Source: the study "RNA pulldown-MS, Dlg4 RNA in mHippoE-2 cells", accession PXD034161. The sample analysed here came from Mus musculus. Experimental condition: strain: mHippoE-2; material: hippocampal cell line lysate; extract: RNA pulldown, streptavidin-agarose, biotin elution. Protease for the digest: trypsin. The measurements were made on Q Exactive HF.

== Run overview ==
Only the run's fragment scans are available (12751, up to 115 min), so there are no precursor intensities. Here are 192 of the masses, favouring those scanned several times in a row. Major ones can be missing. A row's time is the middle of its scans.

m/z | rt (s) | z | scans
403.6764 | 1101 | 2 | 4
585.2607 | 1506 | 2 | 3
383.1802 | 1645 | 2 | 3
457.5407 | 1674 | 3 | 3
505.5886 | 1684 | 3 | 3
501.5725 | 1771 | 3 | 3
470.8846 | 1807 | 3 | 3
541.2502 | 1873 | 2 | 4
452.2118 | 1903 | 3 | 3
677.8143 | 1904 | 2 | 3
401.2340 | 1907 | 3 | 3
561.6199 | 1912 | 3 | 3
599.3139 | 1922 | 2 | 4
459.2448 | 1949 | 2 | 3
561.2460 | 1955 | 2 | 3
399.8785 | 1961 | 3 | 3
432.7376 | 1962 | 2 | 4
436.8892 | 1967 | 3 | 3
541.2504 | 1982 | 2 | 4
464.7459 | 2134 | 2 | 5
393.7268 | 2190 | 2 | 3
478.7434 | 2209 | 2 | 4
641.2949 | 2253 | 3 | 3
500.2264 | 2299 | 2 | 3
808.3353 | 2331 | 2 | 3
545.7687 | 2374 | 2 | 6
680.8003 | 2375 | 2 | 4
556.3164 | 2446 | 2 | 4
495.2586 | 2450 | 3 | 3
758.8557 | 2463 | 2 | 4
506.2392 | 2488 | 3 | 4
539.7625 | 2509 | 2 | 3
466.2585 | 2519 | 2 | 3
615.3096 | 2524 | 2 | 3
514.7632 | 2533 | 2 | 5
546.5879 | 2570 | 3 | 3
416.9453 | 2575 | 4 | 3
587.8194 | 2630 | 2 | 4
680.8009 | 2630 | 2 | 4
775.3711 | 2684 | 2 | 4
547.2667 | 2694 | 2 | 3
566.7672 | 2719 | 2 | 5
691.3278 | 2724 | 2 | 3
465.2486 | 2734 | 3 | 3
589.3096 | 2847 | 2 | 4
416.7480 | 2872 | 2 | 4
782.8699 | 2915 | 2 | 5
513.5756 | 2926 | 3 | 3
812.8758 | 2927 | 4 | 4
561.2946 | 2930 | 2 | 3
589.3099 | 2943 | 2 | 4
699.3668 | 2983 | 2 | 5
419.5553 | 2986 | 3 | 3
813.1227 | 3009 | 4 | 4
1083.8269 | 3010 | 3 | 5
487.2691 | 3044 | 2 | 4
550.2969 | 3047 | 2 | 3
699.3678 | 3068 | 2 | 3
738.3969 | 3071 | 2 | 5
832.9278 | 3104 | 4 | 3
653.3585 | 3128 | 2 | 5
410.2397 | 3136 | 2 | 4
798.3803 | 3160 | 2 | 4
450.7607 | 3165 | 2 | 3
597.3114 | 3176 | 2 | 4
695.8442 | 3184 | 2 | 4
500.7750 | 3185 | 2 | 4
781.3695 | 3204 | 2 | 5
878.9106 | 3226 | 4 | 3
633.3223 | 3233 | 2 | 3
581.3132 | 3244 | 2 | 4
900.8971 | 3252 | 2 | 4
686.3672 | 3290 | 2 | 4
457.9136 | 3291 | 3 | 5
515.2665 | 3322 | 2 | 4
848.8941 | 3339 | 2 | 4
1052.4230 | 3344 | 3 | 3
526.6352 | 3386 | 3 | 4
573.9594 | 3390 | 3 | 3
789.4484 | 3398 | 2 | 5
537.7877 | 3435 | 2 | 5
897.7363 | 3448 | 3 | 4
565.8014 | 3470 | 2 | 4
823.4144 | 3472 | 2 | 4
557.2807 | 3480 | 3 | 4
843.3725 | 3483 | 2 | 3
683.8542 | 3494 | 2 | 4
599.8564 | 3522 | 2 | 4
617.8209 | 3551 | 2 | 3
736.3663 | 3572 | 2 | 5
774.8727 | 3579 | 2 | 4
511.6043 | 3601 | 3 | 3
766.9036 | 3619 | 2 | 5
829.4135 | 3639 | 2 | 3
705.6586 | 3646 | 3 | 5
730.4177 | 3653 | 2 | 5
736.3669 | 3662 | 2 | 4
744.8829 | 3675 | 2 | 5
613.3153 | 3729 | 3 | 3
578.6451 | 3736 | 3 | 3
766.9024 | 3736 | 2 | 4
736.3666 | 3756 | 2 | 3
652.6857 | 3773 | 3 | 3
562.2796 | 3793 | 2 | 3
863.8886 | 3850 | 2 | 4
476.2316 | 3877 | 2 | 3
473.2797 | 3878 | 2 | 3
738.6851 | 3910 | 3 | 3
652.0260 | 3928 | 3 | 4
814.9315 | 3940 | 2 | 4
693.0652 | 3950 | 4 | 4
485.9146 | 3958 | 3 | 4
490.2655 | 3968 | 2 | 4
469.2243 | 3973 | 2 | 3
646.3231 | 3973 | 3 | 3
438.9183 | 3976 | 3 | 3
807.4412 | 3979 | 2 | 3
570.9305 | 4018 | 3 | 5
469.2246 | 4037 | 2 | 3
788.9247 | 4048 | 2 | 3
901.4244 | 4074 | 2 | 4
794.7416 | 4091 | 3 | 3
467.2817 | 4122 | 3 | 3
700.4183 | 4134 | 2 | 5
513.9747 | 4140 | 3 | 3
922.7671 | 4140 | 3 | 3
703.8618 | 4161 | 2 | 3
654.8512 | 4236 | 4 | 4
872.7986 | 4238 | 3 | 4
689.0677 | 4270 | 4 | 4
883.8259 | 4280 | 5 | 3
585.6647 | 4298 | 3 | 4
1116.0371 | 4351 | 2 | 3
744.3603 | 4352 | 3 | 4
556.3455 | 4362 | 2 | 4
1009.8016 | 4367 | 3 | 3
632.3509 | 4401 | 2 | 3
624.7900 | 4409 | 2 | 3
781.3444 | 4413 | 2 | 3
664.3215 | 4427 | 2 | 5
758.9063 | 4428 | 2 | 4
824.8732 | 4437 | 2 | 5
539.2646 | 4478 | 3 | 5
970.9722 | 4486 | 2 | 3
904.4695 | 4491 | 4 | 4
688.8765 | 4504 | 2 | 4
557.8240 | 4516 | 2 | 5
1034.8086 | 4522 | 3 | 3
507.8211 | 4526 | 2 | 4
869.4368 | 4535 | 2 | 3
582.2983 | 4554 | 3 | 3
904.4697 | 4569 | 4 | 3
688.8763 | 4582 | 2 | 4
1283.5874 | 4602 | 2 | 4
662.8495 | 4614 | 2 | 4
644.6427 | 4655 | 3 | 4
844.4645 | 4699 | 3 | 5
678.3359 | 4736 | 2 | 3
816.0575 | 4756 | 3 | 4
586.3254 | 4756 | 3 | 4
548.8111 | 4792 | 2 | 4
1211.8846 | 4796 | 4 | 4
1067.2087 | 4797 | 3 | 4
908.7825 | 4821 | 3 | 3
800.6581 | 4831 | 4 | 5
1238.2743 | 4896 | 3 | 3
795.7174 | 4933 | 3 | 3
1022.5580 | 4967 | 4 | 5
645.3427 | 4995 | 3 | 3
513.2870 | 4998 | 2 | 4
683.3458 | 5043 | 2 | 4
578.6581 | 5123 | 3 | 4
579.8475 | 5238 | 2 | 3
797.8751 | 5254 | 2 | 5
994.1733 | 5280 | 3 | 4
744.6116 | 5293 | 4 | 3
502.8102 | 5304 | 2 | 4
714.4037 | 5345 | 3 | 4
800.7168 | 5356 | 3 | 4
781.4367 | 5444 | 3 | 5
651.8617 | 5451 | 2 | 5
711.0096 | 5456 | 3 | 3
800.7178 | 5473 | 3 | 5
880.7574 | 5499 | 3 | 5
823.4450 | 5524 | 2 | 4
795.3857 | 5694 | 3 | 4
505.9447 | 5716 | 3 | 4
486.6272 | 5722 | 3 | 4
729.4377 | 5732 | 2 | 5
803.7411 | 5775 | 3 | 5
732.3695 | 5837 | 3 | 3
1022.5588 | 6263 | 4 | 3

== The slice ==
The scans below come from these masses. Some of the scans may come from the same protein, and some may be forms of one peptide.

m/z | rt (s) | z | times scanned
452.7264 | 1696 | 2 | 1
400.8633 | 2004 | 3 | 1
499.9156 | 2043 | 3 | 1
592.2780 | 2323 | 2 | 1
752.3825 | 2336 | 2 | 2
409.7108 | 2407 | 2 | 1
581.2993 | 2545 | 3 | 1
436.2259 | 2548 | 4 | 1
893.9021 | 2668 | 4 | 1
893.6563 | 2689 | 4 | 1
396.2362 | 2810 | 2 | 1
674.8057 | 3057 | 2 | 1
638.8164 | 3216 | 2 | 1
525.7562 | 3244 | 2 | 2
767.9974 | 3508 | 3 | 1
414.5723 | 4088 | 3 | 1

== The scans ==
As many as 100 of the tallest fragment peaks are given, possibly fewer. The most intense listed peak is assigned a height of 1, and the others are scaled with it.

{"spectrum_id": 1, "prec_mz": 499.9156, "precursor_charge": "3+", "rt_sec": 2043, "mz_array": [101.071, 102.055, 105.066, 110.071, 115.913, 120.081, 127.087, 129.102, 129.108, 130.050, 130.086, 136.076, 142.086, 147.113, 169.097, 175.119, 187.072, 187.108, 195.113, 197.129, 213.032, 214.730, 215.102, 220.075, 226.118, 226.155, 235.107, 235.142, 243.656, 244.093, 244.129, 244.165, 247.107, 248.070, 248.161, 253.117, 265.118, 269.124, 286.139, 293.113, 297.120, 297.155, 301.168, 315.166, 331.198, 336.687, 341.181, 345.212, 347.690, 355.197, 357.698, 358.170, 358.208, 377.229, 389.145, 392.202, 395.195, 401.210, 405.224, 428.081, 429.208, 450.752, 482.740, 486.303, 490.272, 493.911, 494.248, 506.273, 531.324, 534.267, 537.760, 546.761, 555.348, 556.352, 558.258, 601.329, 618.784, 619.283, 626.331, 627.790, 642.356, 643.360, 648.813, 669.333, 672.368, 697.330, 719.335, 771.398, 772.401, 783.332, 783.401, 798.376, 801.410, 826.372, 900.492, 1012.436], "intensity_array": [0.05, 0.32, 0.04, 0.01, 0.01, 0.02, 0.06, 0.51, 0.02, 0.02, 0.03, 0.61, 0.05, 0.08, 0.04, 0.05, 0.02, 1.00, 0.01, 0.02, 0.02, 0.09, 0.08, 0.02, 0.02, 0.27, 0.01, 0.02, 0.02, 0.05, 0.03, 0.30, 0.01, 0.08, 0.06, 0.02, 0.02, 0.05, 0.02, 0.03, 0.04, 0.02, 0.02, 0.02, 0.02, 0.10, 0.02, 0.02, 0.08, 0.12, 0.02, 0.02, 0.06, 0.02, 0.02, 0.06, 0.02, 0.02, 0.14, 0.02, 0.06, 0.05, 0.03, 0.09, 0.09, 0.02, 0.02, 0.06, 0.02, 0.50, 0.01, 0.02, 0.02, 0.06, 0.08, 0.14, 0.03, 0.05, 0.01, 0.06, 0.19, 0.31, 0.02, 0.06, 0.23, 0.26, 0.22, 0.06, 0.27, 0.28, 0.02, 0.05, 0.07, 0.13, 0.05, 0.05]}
Putative IDs:
- RTFEYEADKNPK - very high
Fragment assignments: y1 = 147.113, y2 = 244.165, y3 = 358.208, y4 = 486.303, y4(2+) = 243.656, y5 = 601.329, y5(2+) = 301.168, y6 = 672.368, y6(2+) = 336.687, y7 = 801.410, y7(2+) = 401.210, y8(2+) = 482.740, b3 = 405.224, b4 = 534.267, b5 = 697.330, b6 = 826.372, b8 = 1012.436, b10(2+) = 627.790, y1-18 = 129.102, y1-17 = 130.086, y2-18 = 226.155, y3-17 = 341.181, y4-17(2+) = 235.142, y7-18 = 783.401, y7-18(2+) = 392.202, b10-18(2+) = 618.784, b10-17(2+) = 619.283, a3 = 377.229, a4 = 506.273, a5 = 669.333, a6 = 798.376, parent-18(3+) = 493.911, int ADK = 315.166, int DKN = 358.170, int ADKN = 429.208, imm(E) = 102.055, imm(F) = 120.081, imm(Y) = 136.076, parent-18(3+) isotope = 494.248

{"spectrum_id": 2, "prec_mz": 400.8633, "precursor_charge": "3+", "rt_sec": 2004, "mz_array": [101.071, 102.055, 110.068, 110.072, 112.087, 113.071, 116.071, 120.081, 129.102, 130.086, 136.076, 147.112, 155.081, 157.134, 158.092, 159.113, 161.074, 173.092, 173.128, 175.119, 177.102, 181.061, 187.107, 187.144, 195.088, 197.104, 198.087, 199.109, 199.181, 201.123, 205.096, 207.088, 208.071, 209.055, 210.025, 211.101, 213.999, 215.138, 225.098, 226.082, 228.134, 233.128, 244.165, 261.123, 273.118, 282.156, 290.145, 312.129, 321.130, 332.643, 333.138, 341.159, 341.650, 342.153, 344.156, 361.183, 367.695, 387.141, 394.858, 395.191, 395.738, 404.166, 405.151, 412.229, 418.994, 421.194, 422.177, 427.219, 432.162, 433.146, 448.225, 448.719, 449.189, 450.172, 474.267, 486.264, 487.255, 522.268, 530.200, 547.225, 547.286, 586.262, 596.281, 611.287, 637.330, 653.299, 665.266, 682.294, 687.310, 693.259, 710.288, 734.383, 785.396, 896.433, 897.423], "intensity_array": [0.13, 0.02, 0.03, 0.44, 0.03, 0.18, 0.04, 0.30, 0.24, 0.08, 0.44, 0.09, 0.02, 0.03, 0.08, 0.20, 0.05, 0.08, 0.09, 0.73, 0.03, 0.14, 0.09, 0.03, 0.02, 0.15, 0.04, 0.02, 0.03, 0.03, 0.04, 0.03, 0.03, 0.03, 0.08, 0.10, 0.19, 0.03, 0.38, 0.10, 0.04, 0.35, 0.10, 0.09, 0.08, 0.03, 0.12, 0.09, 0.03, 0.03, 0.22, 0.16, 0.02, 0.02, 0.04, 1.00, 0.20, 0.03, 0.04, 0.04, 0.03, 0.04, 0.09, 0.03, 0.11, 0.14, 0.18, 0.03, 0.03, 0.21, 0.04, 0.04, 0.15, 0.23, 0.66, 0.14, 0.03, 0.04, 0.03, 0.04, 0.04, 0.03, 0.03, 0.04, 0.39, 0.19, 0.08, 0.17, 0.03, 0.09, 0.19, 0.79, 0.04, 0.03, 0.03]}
Putative IDs:
- QNSHPYLADR - very high
Fragment assignments: y1 = 175.119, y2 = 290.145, y3 = 361.183, y4 = 474.267, y5 = 637.330, y6 = 734.383, y6(2+) = 367.695, y1-17 = 158.092, y2-17 = 273.118, y3-17 = 344.156, y7-18(2+) = 427.219, b2-18 = 225.098, b2-17 = 226.082, b3-18 = 312.129, b4-18 = 449.189, b4-17 = 450.172, b5-17 = 547.225, b6-17 = 710.288, a1 = 101.071, parent-18(3+) = 394.858, parent-17(3+) = 395.191, int PY-28 = 233.128, int PY = 261.123, imm(H) = 110.072, imm(R-17) = 112.087, imm(Y) = 136.076

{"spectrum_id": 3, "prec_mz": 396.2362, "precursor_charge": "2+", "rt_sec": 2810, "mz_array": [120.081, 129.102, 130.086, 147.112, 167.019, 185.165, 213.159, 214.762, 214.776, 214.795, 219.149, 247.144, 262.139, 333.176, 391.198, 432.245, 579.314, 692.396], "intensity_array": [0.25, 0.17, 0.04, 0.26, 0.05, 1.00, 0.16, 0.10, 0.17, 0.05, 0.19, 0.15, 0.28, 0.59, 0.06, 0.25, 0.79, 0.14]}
Putative IDs:
- VIFVADK - very high
Fragment assignments: y1 = 147.112, y2 = 262.139, y3 = 333.176, y4 = 432.245, y5 = 579.314, y6 = 692.396, b2 = 213.159, y1-18 = 129.102, y1-17 = 130.086, a2 = 185.165, int FV-28 = 219.149, int FV = 247.144, imm(F) = 120.081

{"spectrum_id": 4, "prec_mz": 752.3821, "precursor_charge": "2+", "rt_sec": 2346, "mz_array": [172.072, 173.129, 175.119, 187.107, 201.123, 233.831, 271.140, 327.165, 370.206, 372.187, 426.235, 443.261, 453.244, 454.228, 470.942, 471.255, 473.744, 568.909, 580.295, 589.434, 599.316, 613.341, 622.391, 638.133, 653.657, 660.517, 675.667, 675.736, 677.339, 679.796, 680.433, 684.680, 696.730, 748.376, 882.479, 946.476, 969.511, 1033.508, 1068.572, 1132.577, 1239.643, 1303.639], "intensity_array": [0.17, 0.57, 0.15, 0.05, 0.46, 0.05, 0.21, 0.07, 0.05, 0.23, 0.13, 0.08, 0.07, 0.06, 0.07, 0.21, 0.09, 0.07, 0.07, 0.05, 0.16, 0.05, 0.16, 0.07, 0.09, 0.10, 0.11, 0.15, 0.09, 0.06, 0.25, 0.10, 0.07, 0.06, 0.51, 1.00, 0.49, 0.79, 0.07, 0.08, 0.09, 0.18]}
Putative IDs:
- TVGNVSPTAQM(ox)VQR - very high
Fragment assignments: y1 = 175.119, y5 = 677.339, y6 = 748.376, y8 = 946.476, y8(2+) = 473.744, y9 = 1033.508, y10 = 1132.577, y12 = 1303.639, b2 = 201.123, b4 = 372.187, b5 = 471.255, y5-64 = 613.341, y8-64 = 882.479, y9-64 = 969.511, y10-64 = 1068.572, y12-64 = 1239.643, b5-18 = 453.244, b5-17 = 454.228, a2 = 173.129, a5 = 443.261, int GN = 172.072, int VS = 187.107, int VGN = 271.140, int VGNV = 370.206

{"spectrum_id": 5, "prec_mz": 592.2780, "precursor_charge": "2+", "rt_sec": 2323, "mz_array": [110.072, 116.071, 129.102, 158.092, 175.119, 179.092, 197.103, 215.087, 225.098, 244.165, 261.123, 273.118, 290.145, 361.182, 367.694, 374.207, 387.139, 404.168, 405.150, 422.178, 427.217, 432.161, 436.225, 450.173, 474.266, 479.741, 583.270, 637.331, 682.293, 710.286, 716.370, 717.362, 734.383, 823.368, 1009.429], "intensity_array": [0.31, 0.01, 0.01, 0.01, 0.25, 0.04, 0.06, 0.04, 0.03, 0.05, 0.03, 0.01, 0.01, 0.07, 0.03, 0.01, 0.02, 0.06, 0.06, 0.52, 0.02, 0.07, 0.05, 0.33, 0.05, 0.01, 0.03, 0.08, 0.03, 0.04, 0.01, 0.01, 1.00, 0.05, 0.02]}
Against scan 2, the neutral mass is about 17.03 Da lighter. Recurring here: scan 2's y1, y2, y3, y4, y5, y6 and y6(2+).
Putative IDs:
- (pyro)-QNSHPYLADR - very high
Fragment assignments: y1 = 175.119, y2 = 290.145, y3 = 361.182, y4 = 474.266, y5 = 637.331, y6 = 734.383, y6(2+) = 367.694, y7(2+) = 436.225, y8(2+) = 479.741, b4 = 450.173, b6 = 710.286, b7 = 823.368, b9 = 1009.429, y1-17 = 158.092, y2-17 = 273.118, y6-18 = 716.370, y6-17 = 717.362, y7-18(2+) = 427.217, b4-18 = 432.161, a4 = 422.178, a6 = 682.293, parent-18(2+) = 583.270, int SH-28 = 197.103, int SH = 225.098, int PY = 261.123, int PYL = 374.207, imm(H) = 110.072

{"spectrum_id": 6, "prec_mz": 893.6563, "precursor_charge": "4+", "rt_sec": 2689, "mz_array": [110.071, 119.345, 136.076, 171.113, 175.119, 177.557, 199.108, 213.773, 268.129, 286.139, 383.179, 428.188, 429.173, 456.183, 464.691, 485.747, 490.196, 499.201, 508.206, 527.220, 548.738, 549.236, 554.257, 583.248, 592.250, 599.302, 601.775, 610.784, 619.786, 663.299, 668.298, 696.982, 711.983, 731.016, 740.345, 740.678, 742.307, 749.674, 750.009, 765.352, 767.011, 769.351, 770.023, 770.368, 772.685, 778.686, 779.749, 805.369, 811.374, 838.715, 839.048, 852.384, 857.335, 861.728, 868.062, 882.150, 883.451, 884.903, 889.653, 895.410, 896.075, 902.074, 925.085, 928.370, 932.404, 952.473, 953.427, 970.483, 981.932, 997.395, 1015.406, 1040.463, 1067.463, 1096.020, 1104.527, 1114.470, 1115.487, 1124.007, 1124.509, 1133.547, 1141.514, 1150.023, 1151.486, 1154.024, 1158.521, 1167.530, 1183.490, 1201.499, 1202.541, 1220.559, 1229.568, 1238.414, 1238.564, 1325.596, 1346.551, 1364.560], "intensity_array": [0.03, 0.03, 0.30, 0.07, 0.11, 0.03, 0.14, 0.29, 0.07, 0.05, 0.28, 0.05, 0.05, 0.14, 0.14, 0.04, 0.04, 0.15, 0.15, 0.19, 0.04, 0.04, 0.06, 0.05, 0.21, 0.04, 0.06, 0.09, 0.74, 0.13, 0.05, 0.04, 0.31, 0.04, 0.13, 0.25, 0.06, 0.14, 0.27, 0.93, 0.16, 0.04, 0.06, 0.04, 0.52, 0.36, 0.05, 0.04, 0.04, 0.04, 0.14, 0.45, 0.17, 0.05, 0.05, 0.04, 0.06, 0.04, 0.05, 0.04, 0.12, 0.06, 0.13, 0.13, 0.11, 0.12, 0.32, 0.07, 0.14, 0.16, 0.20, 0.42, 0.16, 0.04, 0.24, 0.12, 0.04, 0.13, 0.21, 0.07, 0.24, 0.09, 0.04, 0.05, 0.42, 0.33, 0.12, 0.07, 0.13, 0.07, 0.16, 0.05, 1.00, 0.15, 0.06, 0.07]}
Putative IDs:
- SGSSHASQDASVSYPQHHVGNLSPTSTSPNSYER - very high
Fragment assignments: y1 = 175.119, y4 = 554.257, y5 = 668.298, y6 = 765.352, y6(2+) = 383.179, y7 = 852.384, y8 = 953.427, y9 = 1040.463, y10 = 1141.514, y11 = 1238.564, y11(2+) = 619.786, y12 = 1325.596, y12(2+) = 663.299, y15(2+) = 805.369, y20(2+) = 1104.527, y22(2+) = 1229.568, b5 = 456.183, b6 = 527.220, b8 = 742.307, b9 = 857.335, b9(2+) = 429.173, b10 = 928.370, b10(2+) = 464.691, b11 = 1015.406, b11(2+) = 508.206, b12 = 1114.470, b13 = 1201.499, b14 = 1364.560, b18(2+) = 932.404, b19(2+) = 981.932, b21(2+) = 1067.463, b21(3+) = 711.983, b22(2+) = 1124.007, b22(3+) = 749.674, b23(2+) = 1167.530, b23(3+) = 778.686, y11-18 = 1220.559, y11-18(2+) = 610.784, y20-17(2+) = 1096.020, b11-18 = 997.395, b11-18(2+) = 499.201, b12-18(2+) = 548.738, b13-18 = 1183.490, b13-18(2+) = 592.250, b14-18 = 1346.551, b22-17(2+) = 1115.487, b23-18(2+) = 1158.521, a5 = 428.188, int PT-28 = 171.113, int PT = 199.108, int SPT-18 = 268.129, int SPT = 286.139, int PQHHV = 599.302, imm(H) = 110.071, imm(Y) = 136.076, b12-18(2+) isotope = 549.236, b22(3+) isotope = 750.009, b22(2+) isotope = 1124.509

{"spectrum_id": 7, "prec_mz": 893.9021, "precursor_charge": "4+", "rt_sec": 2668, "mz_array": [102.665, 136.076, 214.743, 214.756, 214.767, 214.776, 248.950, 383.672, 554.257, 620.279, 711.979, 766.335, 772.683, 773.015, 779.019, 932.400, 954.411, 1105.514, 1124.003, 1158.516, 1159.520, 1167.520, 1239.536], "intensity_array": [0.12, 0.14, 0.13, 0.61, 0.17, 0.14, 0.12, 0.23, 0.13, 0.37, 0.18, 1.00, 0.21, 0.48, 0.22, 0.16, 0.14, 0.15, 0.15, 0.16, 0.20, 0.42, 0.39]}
Against scan 6, the neutral mass is about 0.98 Da heavier. Recurring here: that scan's b18(2+), b21(3+), b22(2+), b23(2+) and y4. Shifted by that mass, divided by the ion's charge: scan 6's y6 to 766.335, y6(2+) to 383.672, y8 to 954.411, y11 to 1239.536, y11(2+) to 620.279.
Putative IDs:
- SGSSHASQDASVSYPQHHVGNLSPTSTSPN(deam)SYER - low
Fragment assignments: y4 = 554.257, y6 = 766.335, y6(2+) = 383.672, y8 = 954.411, y11 = 1239.536, y11(2+) = 620.279, b18(2+) = 932.400, b21(3+) = 711.979, b22(2+) = 1124.003, b23(2+) = 1167.520, b23-18(2+) = 1158.516, imm(Y) = 136.076

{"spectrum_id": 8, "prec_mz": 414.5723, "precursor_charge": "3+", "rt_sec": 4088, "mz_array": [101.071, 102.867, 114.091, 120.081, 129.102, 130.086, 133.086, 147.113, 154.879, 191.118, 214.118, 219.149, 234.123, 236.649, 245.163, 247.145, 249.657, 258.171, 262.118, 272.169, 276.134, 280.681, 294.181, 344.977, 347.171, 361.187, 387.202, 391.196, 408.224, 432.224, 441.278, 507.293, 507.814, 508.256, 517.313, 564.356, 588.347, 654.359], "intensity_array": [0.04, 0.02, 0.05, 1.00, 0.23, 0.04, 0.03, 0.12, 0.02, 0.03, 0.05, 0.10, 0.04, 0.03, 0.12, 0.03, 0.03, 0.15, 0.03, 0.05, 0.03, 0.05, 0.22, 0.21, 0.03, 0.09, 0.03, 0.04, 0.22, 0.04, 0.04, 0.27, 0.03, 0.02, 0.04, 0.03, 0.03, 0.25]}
Putative IDs:
- LKQFAFVNFK - very high
Fragment assignments: y1 = 147.113, y2 = 294.181, y3 = 408.224, y4 = 507.293, y5 = 654.359, b4 = 517.313, b5 = 588.347, y1-18 = 129.102, y1-17 = 130.086, y3-17 = 391.196, int VN = 214.118, int FV-28 = 219.149, int NF-28 = 234.123, int FV = 247.145, int NF = 262.118, int QF = 276.134, int QFA = 347.171, int FVN = 361.187, int AFVN = 432.224, int FVNF = 508.256, imm(Q) = 101.071, imm(F) = 120.081

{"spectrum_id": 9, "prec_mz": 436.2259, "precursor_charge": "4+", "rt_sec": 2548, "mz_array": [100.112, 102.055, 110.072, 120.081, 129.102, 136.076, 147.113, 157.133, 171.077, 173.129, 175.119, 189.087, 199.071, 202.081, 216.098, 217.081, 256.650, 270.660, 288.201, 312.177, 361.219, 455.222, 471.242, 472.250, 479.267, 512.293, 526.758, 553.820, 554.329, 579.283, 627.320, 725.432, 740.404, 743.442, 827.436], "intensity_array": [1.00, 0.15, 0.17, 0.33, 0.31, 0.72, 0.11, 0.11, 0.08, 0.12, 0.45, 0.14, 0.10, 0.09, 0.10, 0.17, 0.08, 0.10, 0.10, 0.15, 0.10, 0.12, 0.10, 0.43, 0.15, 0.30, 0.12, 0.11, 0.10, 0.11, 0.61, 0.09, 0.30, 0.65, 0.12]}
Putative IDs:
- KSQQLSENSLDSLHR - very high
Fragment assignments: y1 = 175.119, y2 = 312.177, y4 = 512.293, y4(2+) = 256.650, y5 = 627.320, y6 = 740.404, y7 = 827.436, y8(2+) = 471.242, y10(2+) = 579.283, b4 = 472.250, y9-18(2+) = 526.758, b4-17 = 455.222, imm(E) = 102.055, imm(H) = 110.072

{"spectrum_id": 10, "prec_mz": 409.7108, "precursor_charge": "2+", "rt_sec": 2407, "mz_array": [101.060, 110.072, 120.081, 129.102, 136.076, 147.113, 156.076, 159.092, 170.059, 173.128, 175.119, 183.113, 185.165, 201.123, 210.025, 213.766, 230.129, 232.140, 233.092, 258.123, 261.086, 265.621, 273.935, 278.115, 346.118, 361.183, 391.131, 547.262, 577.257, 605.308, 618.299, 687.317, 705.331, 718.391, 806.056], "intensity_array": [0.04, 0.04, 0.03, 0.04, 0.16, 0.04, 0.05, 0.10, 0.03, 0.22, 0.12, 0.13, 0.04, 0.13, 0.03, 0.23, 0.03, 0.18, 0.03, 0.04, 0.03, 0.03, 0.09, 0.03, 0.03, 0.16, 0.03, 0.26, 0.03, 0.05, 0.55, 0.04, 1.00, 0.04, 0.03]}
Putative IDs:
- ISAWEGR - very high
Fragment assignments: y1 = 175.119, y2 = 232.140, y3 = 361.183, y4 = 547.262, y5 = 618.299, y6 = 705.331, b2 = 201.123, y4-17(2+) = 265.621, y6-18 = 687.317, b2-18 = 183.113, a2 = 173.128, int AW-28 = 230.129, int AW = 258.123, imm(W) = 159.092

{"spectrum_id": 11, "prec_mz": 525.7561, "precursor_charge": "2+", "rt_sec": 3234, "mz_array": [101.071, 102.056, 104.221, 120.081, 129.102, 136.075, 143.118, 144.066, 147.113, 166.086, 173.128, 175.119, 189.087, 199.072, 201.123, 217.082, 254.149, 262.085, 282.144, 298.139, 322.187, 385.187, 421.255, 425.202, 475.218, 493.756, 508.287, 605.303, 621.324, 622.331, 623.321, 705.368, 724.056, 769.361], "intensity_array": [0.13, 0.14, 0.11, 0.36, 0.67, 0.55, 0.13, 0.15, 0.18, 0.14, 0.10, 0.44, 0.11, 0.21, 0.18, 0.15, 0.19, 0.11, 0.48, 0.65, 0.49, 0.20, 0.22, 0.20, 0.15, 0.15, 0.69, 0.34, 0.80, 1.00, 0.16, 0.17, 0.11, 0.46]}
Putative IDs:
- (pyro)-QAVM(ox)NSVFR - very high
Fragment assignments: y1 = 175.119, y2 = 322.187, y3 = 421.255, y4 = 508.287, y5 = 622.331, y6 = 769.361, y6(2+) = 385.187, b3 = 282.144, y5-17 = 605.303, y6-64 = 705.368, a3 = 254.149, parent-64(2+) = 493.756, int M(ox)N = 262.085, imm(Q) = 101.071, imm(F) = 120.081

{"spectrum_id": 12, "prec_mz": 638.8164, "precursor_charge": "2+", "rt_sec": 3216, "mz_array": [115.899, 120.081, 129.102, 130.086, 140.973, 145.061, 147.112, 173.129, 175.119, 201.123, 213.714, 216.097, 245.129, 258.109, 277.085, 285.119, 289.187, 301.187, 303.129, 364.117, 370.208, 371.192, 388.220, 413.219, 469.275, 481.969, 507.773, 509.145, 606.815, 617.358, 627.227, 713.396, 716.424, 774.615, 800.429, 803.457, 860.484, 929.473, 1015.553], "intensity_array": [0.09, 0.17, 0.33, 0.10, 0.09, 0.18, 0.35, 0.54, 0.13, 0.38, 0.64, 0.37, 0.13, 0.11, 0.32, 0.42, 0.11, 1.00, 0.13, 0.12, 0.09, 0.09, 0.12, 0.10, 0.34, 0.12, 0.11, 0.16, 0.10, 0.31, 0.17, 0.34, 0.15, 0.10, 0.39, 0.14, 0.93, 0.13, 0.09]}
Putative IDs:
- SLM(ox)ESPFPAPGK - very high
Fragment assignments: y1 = 147.112, y3 = 301.187, y5 = 469.275, y7 = 713.396, y8 = 800.429, y9 = 929.473, b2 = 201.123, y1-18 = 129.102, y1-17 = 130.086, a2 = 173.129, parent-64(2+) = 606.815, int M(ox)ES = 364.117, int PFPA = 413.219, imm(F) = 120.081
Probably co-isolated: SGASLGSVSQLAAK, charge 2, m/z 638.35; its peaks: b2 = 145.061, b3 = 216.097, y3 = 289.187, b4 = 303.129, y6 = 617.358, y7 = 716.424, y8 = 803.457, y9 = 860.484

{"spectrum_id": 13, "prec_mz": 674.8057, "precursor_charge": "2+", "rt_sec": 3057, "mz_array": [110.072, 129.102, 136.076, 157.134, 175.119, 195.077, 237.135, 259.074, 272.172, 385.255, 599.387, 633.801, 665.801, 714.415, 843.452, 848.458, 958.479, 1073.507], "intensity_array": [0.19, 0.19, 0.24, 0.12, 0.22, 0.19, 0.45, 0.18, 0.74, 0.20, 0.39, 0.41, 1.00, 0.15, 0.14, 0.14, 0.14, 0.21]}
Putative IDs:
- QM(ox)DDEDTLLPR - very high
Fragment assignments: y1 = 175.119, y2 = 272.172, y3 = 385.255, y5 = 599.387, y6 = 714.415, y7 = 843.452, y8 = 958.479, y9 = 1073.507, b2-17 = 259.074, parent-18(2+) = 665.801

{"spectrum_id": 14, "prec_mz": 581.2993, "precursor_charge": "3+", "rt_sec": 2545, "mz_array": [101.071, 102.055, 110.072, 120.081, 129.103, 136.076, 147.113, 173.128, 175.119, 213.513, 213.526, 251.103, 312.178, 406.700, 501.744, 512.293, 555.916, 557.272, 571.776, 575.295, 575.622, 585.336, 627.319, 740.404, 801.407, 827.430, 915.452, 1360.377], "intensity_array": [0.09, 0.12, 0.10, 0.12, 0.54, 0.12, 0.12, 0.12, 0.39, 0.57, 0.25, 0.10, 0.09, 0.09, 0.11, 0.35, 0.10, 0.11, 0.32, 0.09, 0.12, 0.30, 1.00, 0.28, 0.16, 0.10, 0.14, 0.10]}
The same neutral mass as scan 9, at another charge and at about the same time. Recurring here: that scan's y1, y2, y4, y5, y6 and y7.
Putative IDs:
- KSQQLSENSLDSLHR - very high
Fragment assignments: y1 = 175.119, y2 = 312.178, y4 = 512.293, y5 = 627.319, y6 = 740.404, y7 = 827.430, b5 = 585.336, b7 = 801.407, b8 = 915.452, b9(2+) = 501.744, parent-18(3+) = 575.295, parent-17(3+) = 575.622, imm(Q) = 101.071, imm(E) = 102.055, imm(H) = 110.072

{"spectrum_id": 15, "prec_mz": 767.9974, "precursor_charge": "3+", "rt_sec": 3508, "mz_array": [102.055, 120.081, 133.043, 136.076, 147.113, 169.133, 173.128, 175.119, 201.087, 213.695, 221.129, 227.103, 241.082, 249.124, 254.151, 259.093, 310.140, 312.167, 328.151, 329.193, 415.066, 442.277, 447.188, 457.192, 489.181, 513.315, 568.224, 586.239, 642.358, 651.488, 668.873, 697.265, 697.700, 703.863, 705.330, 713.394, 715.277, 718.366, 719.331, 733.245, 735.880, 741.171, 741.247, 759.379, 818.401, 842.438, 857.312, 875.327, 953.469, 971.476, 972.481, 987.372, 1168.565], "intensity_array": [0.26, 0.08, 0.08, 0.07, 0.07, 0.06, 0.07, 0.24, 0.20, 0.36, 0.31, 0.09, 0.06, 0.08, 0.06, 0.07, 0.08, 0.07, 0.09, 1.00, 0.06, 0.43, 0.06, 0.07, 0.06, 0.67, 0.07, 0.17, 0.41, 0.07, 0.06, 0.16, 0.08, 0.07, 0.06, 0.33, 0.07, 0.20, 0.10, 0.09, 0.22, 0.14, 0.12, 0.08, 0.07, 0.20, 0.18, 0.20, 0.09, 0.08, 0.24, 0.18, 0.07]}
Putative IDs:
- TFSEC(cam)SYPETEEEAEALPGR - very high
Fragment assignments: y1 = 175.119, y3 = 329.193, y4 = 442.277, y5 = 513.315, y6 = 642.358, y7 = 713.394, y8 = 842.438, y9 = 971.476, b2 = 249.124, b7 = 875.327, y3-17 = 312.167, y9-18 = 953.469, y13-18(2+) = 705.330, b4-18 = 447.188, b7-18 = 857.312, a2 = 221.129, int EA = 201.087, int PE = 227.103, int EE-18 = 241.082, int EE = 259.093, int PET-18 = 310.140, int PET = 328.151, int PETE = 457.192, int ETEE = 489.181, int PETEE = 586.239, int PETEEE = 715.277, imm(E) = 102.055, imm(F) = 120.081, imm(C(cam)) = 133.043, imm(Y) = 136.076

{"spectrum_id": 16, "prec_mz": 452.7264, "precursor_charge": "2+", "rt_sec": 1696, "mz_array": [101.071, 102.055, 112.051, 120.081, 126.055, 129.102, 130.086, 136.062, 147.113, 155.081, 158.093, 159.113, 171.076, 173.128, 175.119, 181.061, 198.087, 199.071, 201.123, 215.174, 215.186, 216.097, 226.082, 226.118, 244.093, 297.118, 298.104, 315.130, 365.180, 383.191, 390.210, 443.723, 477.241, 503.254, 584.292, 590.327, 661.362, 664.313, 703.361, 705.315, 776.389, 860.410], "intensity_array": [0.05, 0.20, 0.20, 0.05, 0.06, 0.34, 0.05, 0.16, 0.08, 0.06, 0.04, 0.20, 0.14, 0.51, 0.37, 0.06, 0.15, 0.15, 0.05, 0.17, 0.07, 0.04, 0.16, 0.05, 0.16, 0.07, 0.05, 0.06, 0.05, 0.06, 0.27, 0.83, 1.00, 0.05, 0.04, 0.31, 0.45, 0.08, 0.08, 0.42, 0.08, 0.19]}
Putative IDs:
- QDALSSQR - very high
Fragment assignments: y1 = 175.119, y3 = 390.210, y4 = 477.241, y5 = 590.327, y6 = 661.362, y7 = 776.389, b2 = 244.093, b3 = 315.130, y1-17 = 158.093, b2-18 = 226.082, b3-18 = 297.118, b3-17 = 298.104, a1 = 101.071, a2 = 216.097, parent-18(2+) = 443.723, int LS-28 = 173.128, int LS = 201.123

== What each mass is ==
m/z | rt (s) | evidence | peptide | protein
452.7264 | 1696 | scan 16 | QDALSSQR | Rbm7
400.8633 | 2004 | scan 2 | QNSHPYLADR | Rbm7
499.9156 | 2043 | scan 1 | RTFEYEADKNPK | Dennd2b
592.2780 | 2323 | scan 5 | (pyro)-QNSHPYLADR | Rbm7
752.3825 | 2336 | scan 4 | TVGNVSPTAQM(ox)VQR | Rbm7
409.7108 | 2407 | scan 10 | ISAWEGR | Dennd2b
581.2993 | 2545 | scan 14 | KSQQLSENSLDSLHR | Dennd2b
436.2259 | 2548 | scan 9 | KSQQLSENSLDSLHR | Dennd2b
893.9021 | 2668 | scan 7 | SGSSHASQDASVSYPQHHVGNLSPTSTSPN(deam)SYER (uncertain) | Rbm7, if the peptide is right
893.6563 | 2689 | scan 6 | SGSSHASQDASVSYPQHHVGNLSPTSTSPNSYER | Rbm7
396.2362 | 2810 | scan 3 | VIFVADK | Dennd2b
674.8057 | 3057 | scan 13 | QM(ox)DDEDTLLPR | Dennd2b
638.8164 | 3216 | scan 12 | SLM(ox)ESPFPAPGK | Dennd2b
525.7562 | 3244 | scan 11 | (pyro)-QAVM(ox)NSVFR | Rbm7
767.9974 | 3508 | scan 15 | TFSEC(cam)SYPETEEEAEALPGR | Dennd2b
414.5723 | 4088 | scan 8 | LKQFAFVNFK | Rbm7

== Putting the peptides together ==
- Scans 1, 3, 9, 10, 12, 13, 14 and 15: 7 peptides of DENN domain-containing protein 2B (Dennd2b, Q924W7). These scans cover residues 165-171, 228-247, 389-400, 511-525, 829-840, 896-902 and 977-987 of its 1134 residues.
- Scans 2, 4, 5, 6, 8, 11 and 16: 6 peptides of RNA-binding protein 7 (Rbm7, Q9CQT2). These scans cover residues 49-58, 86-133, 144-152, 191-198 and 201-210 of its 265 residues. Scan 7 may belong here too.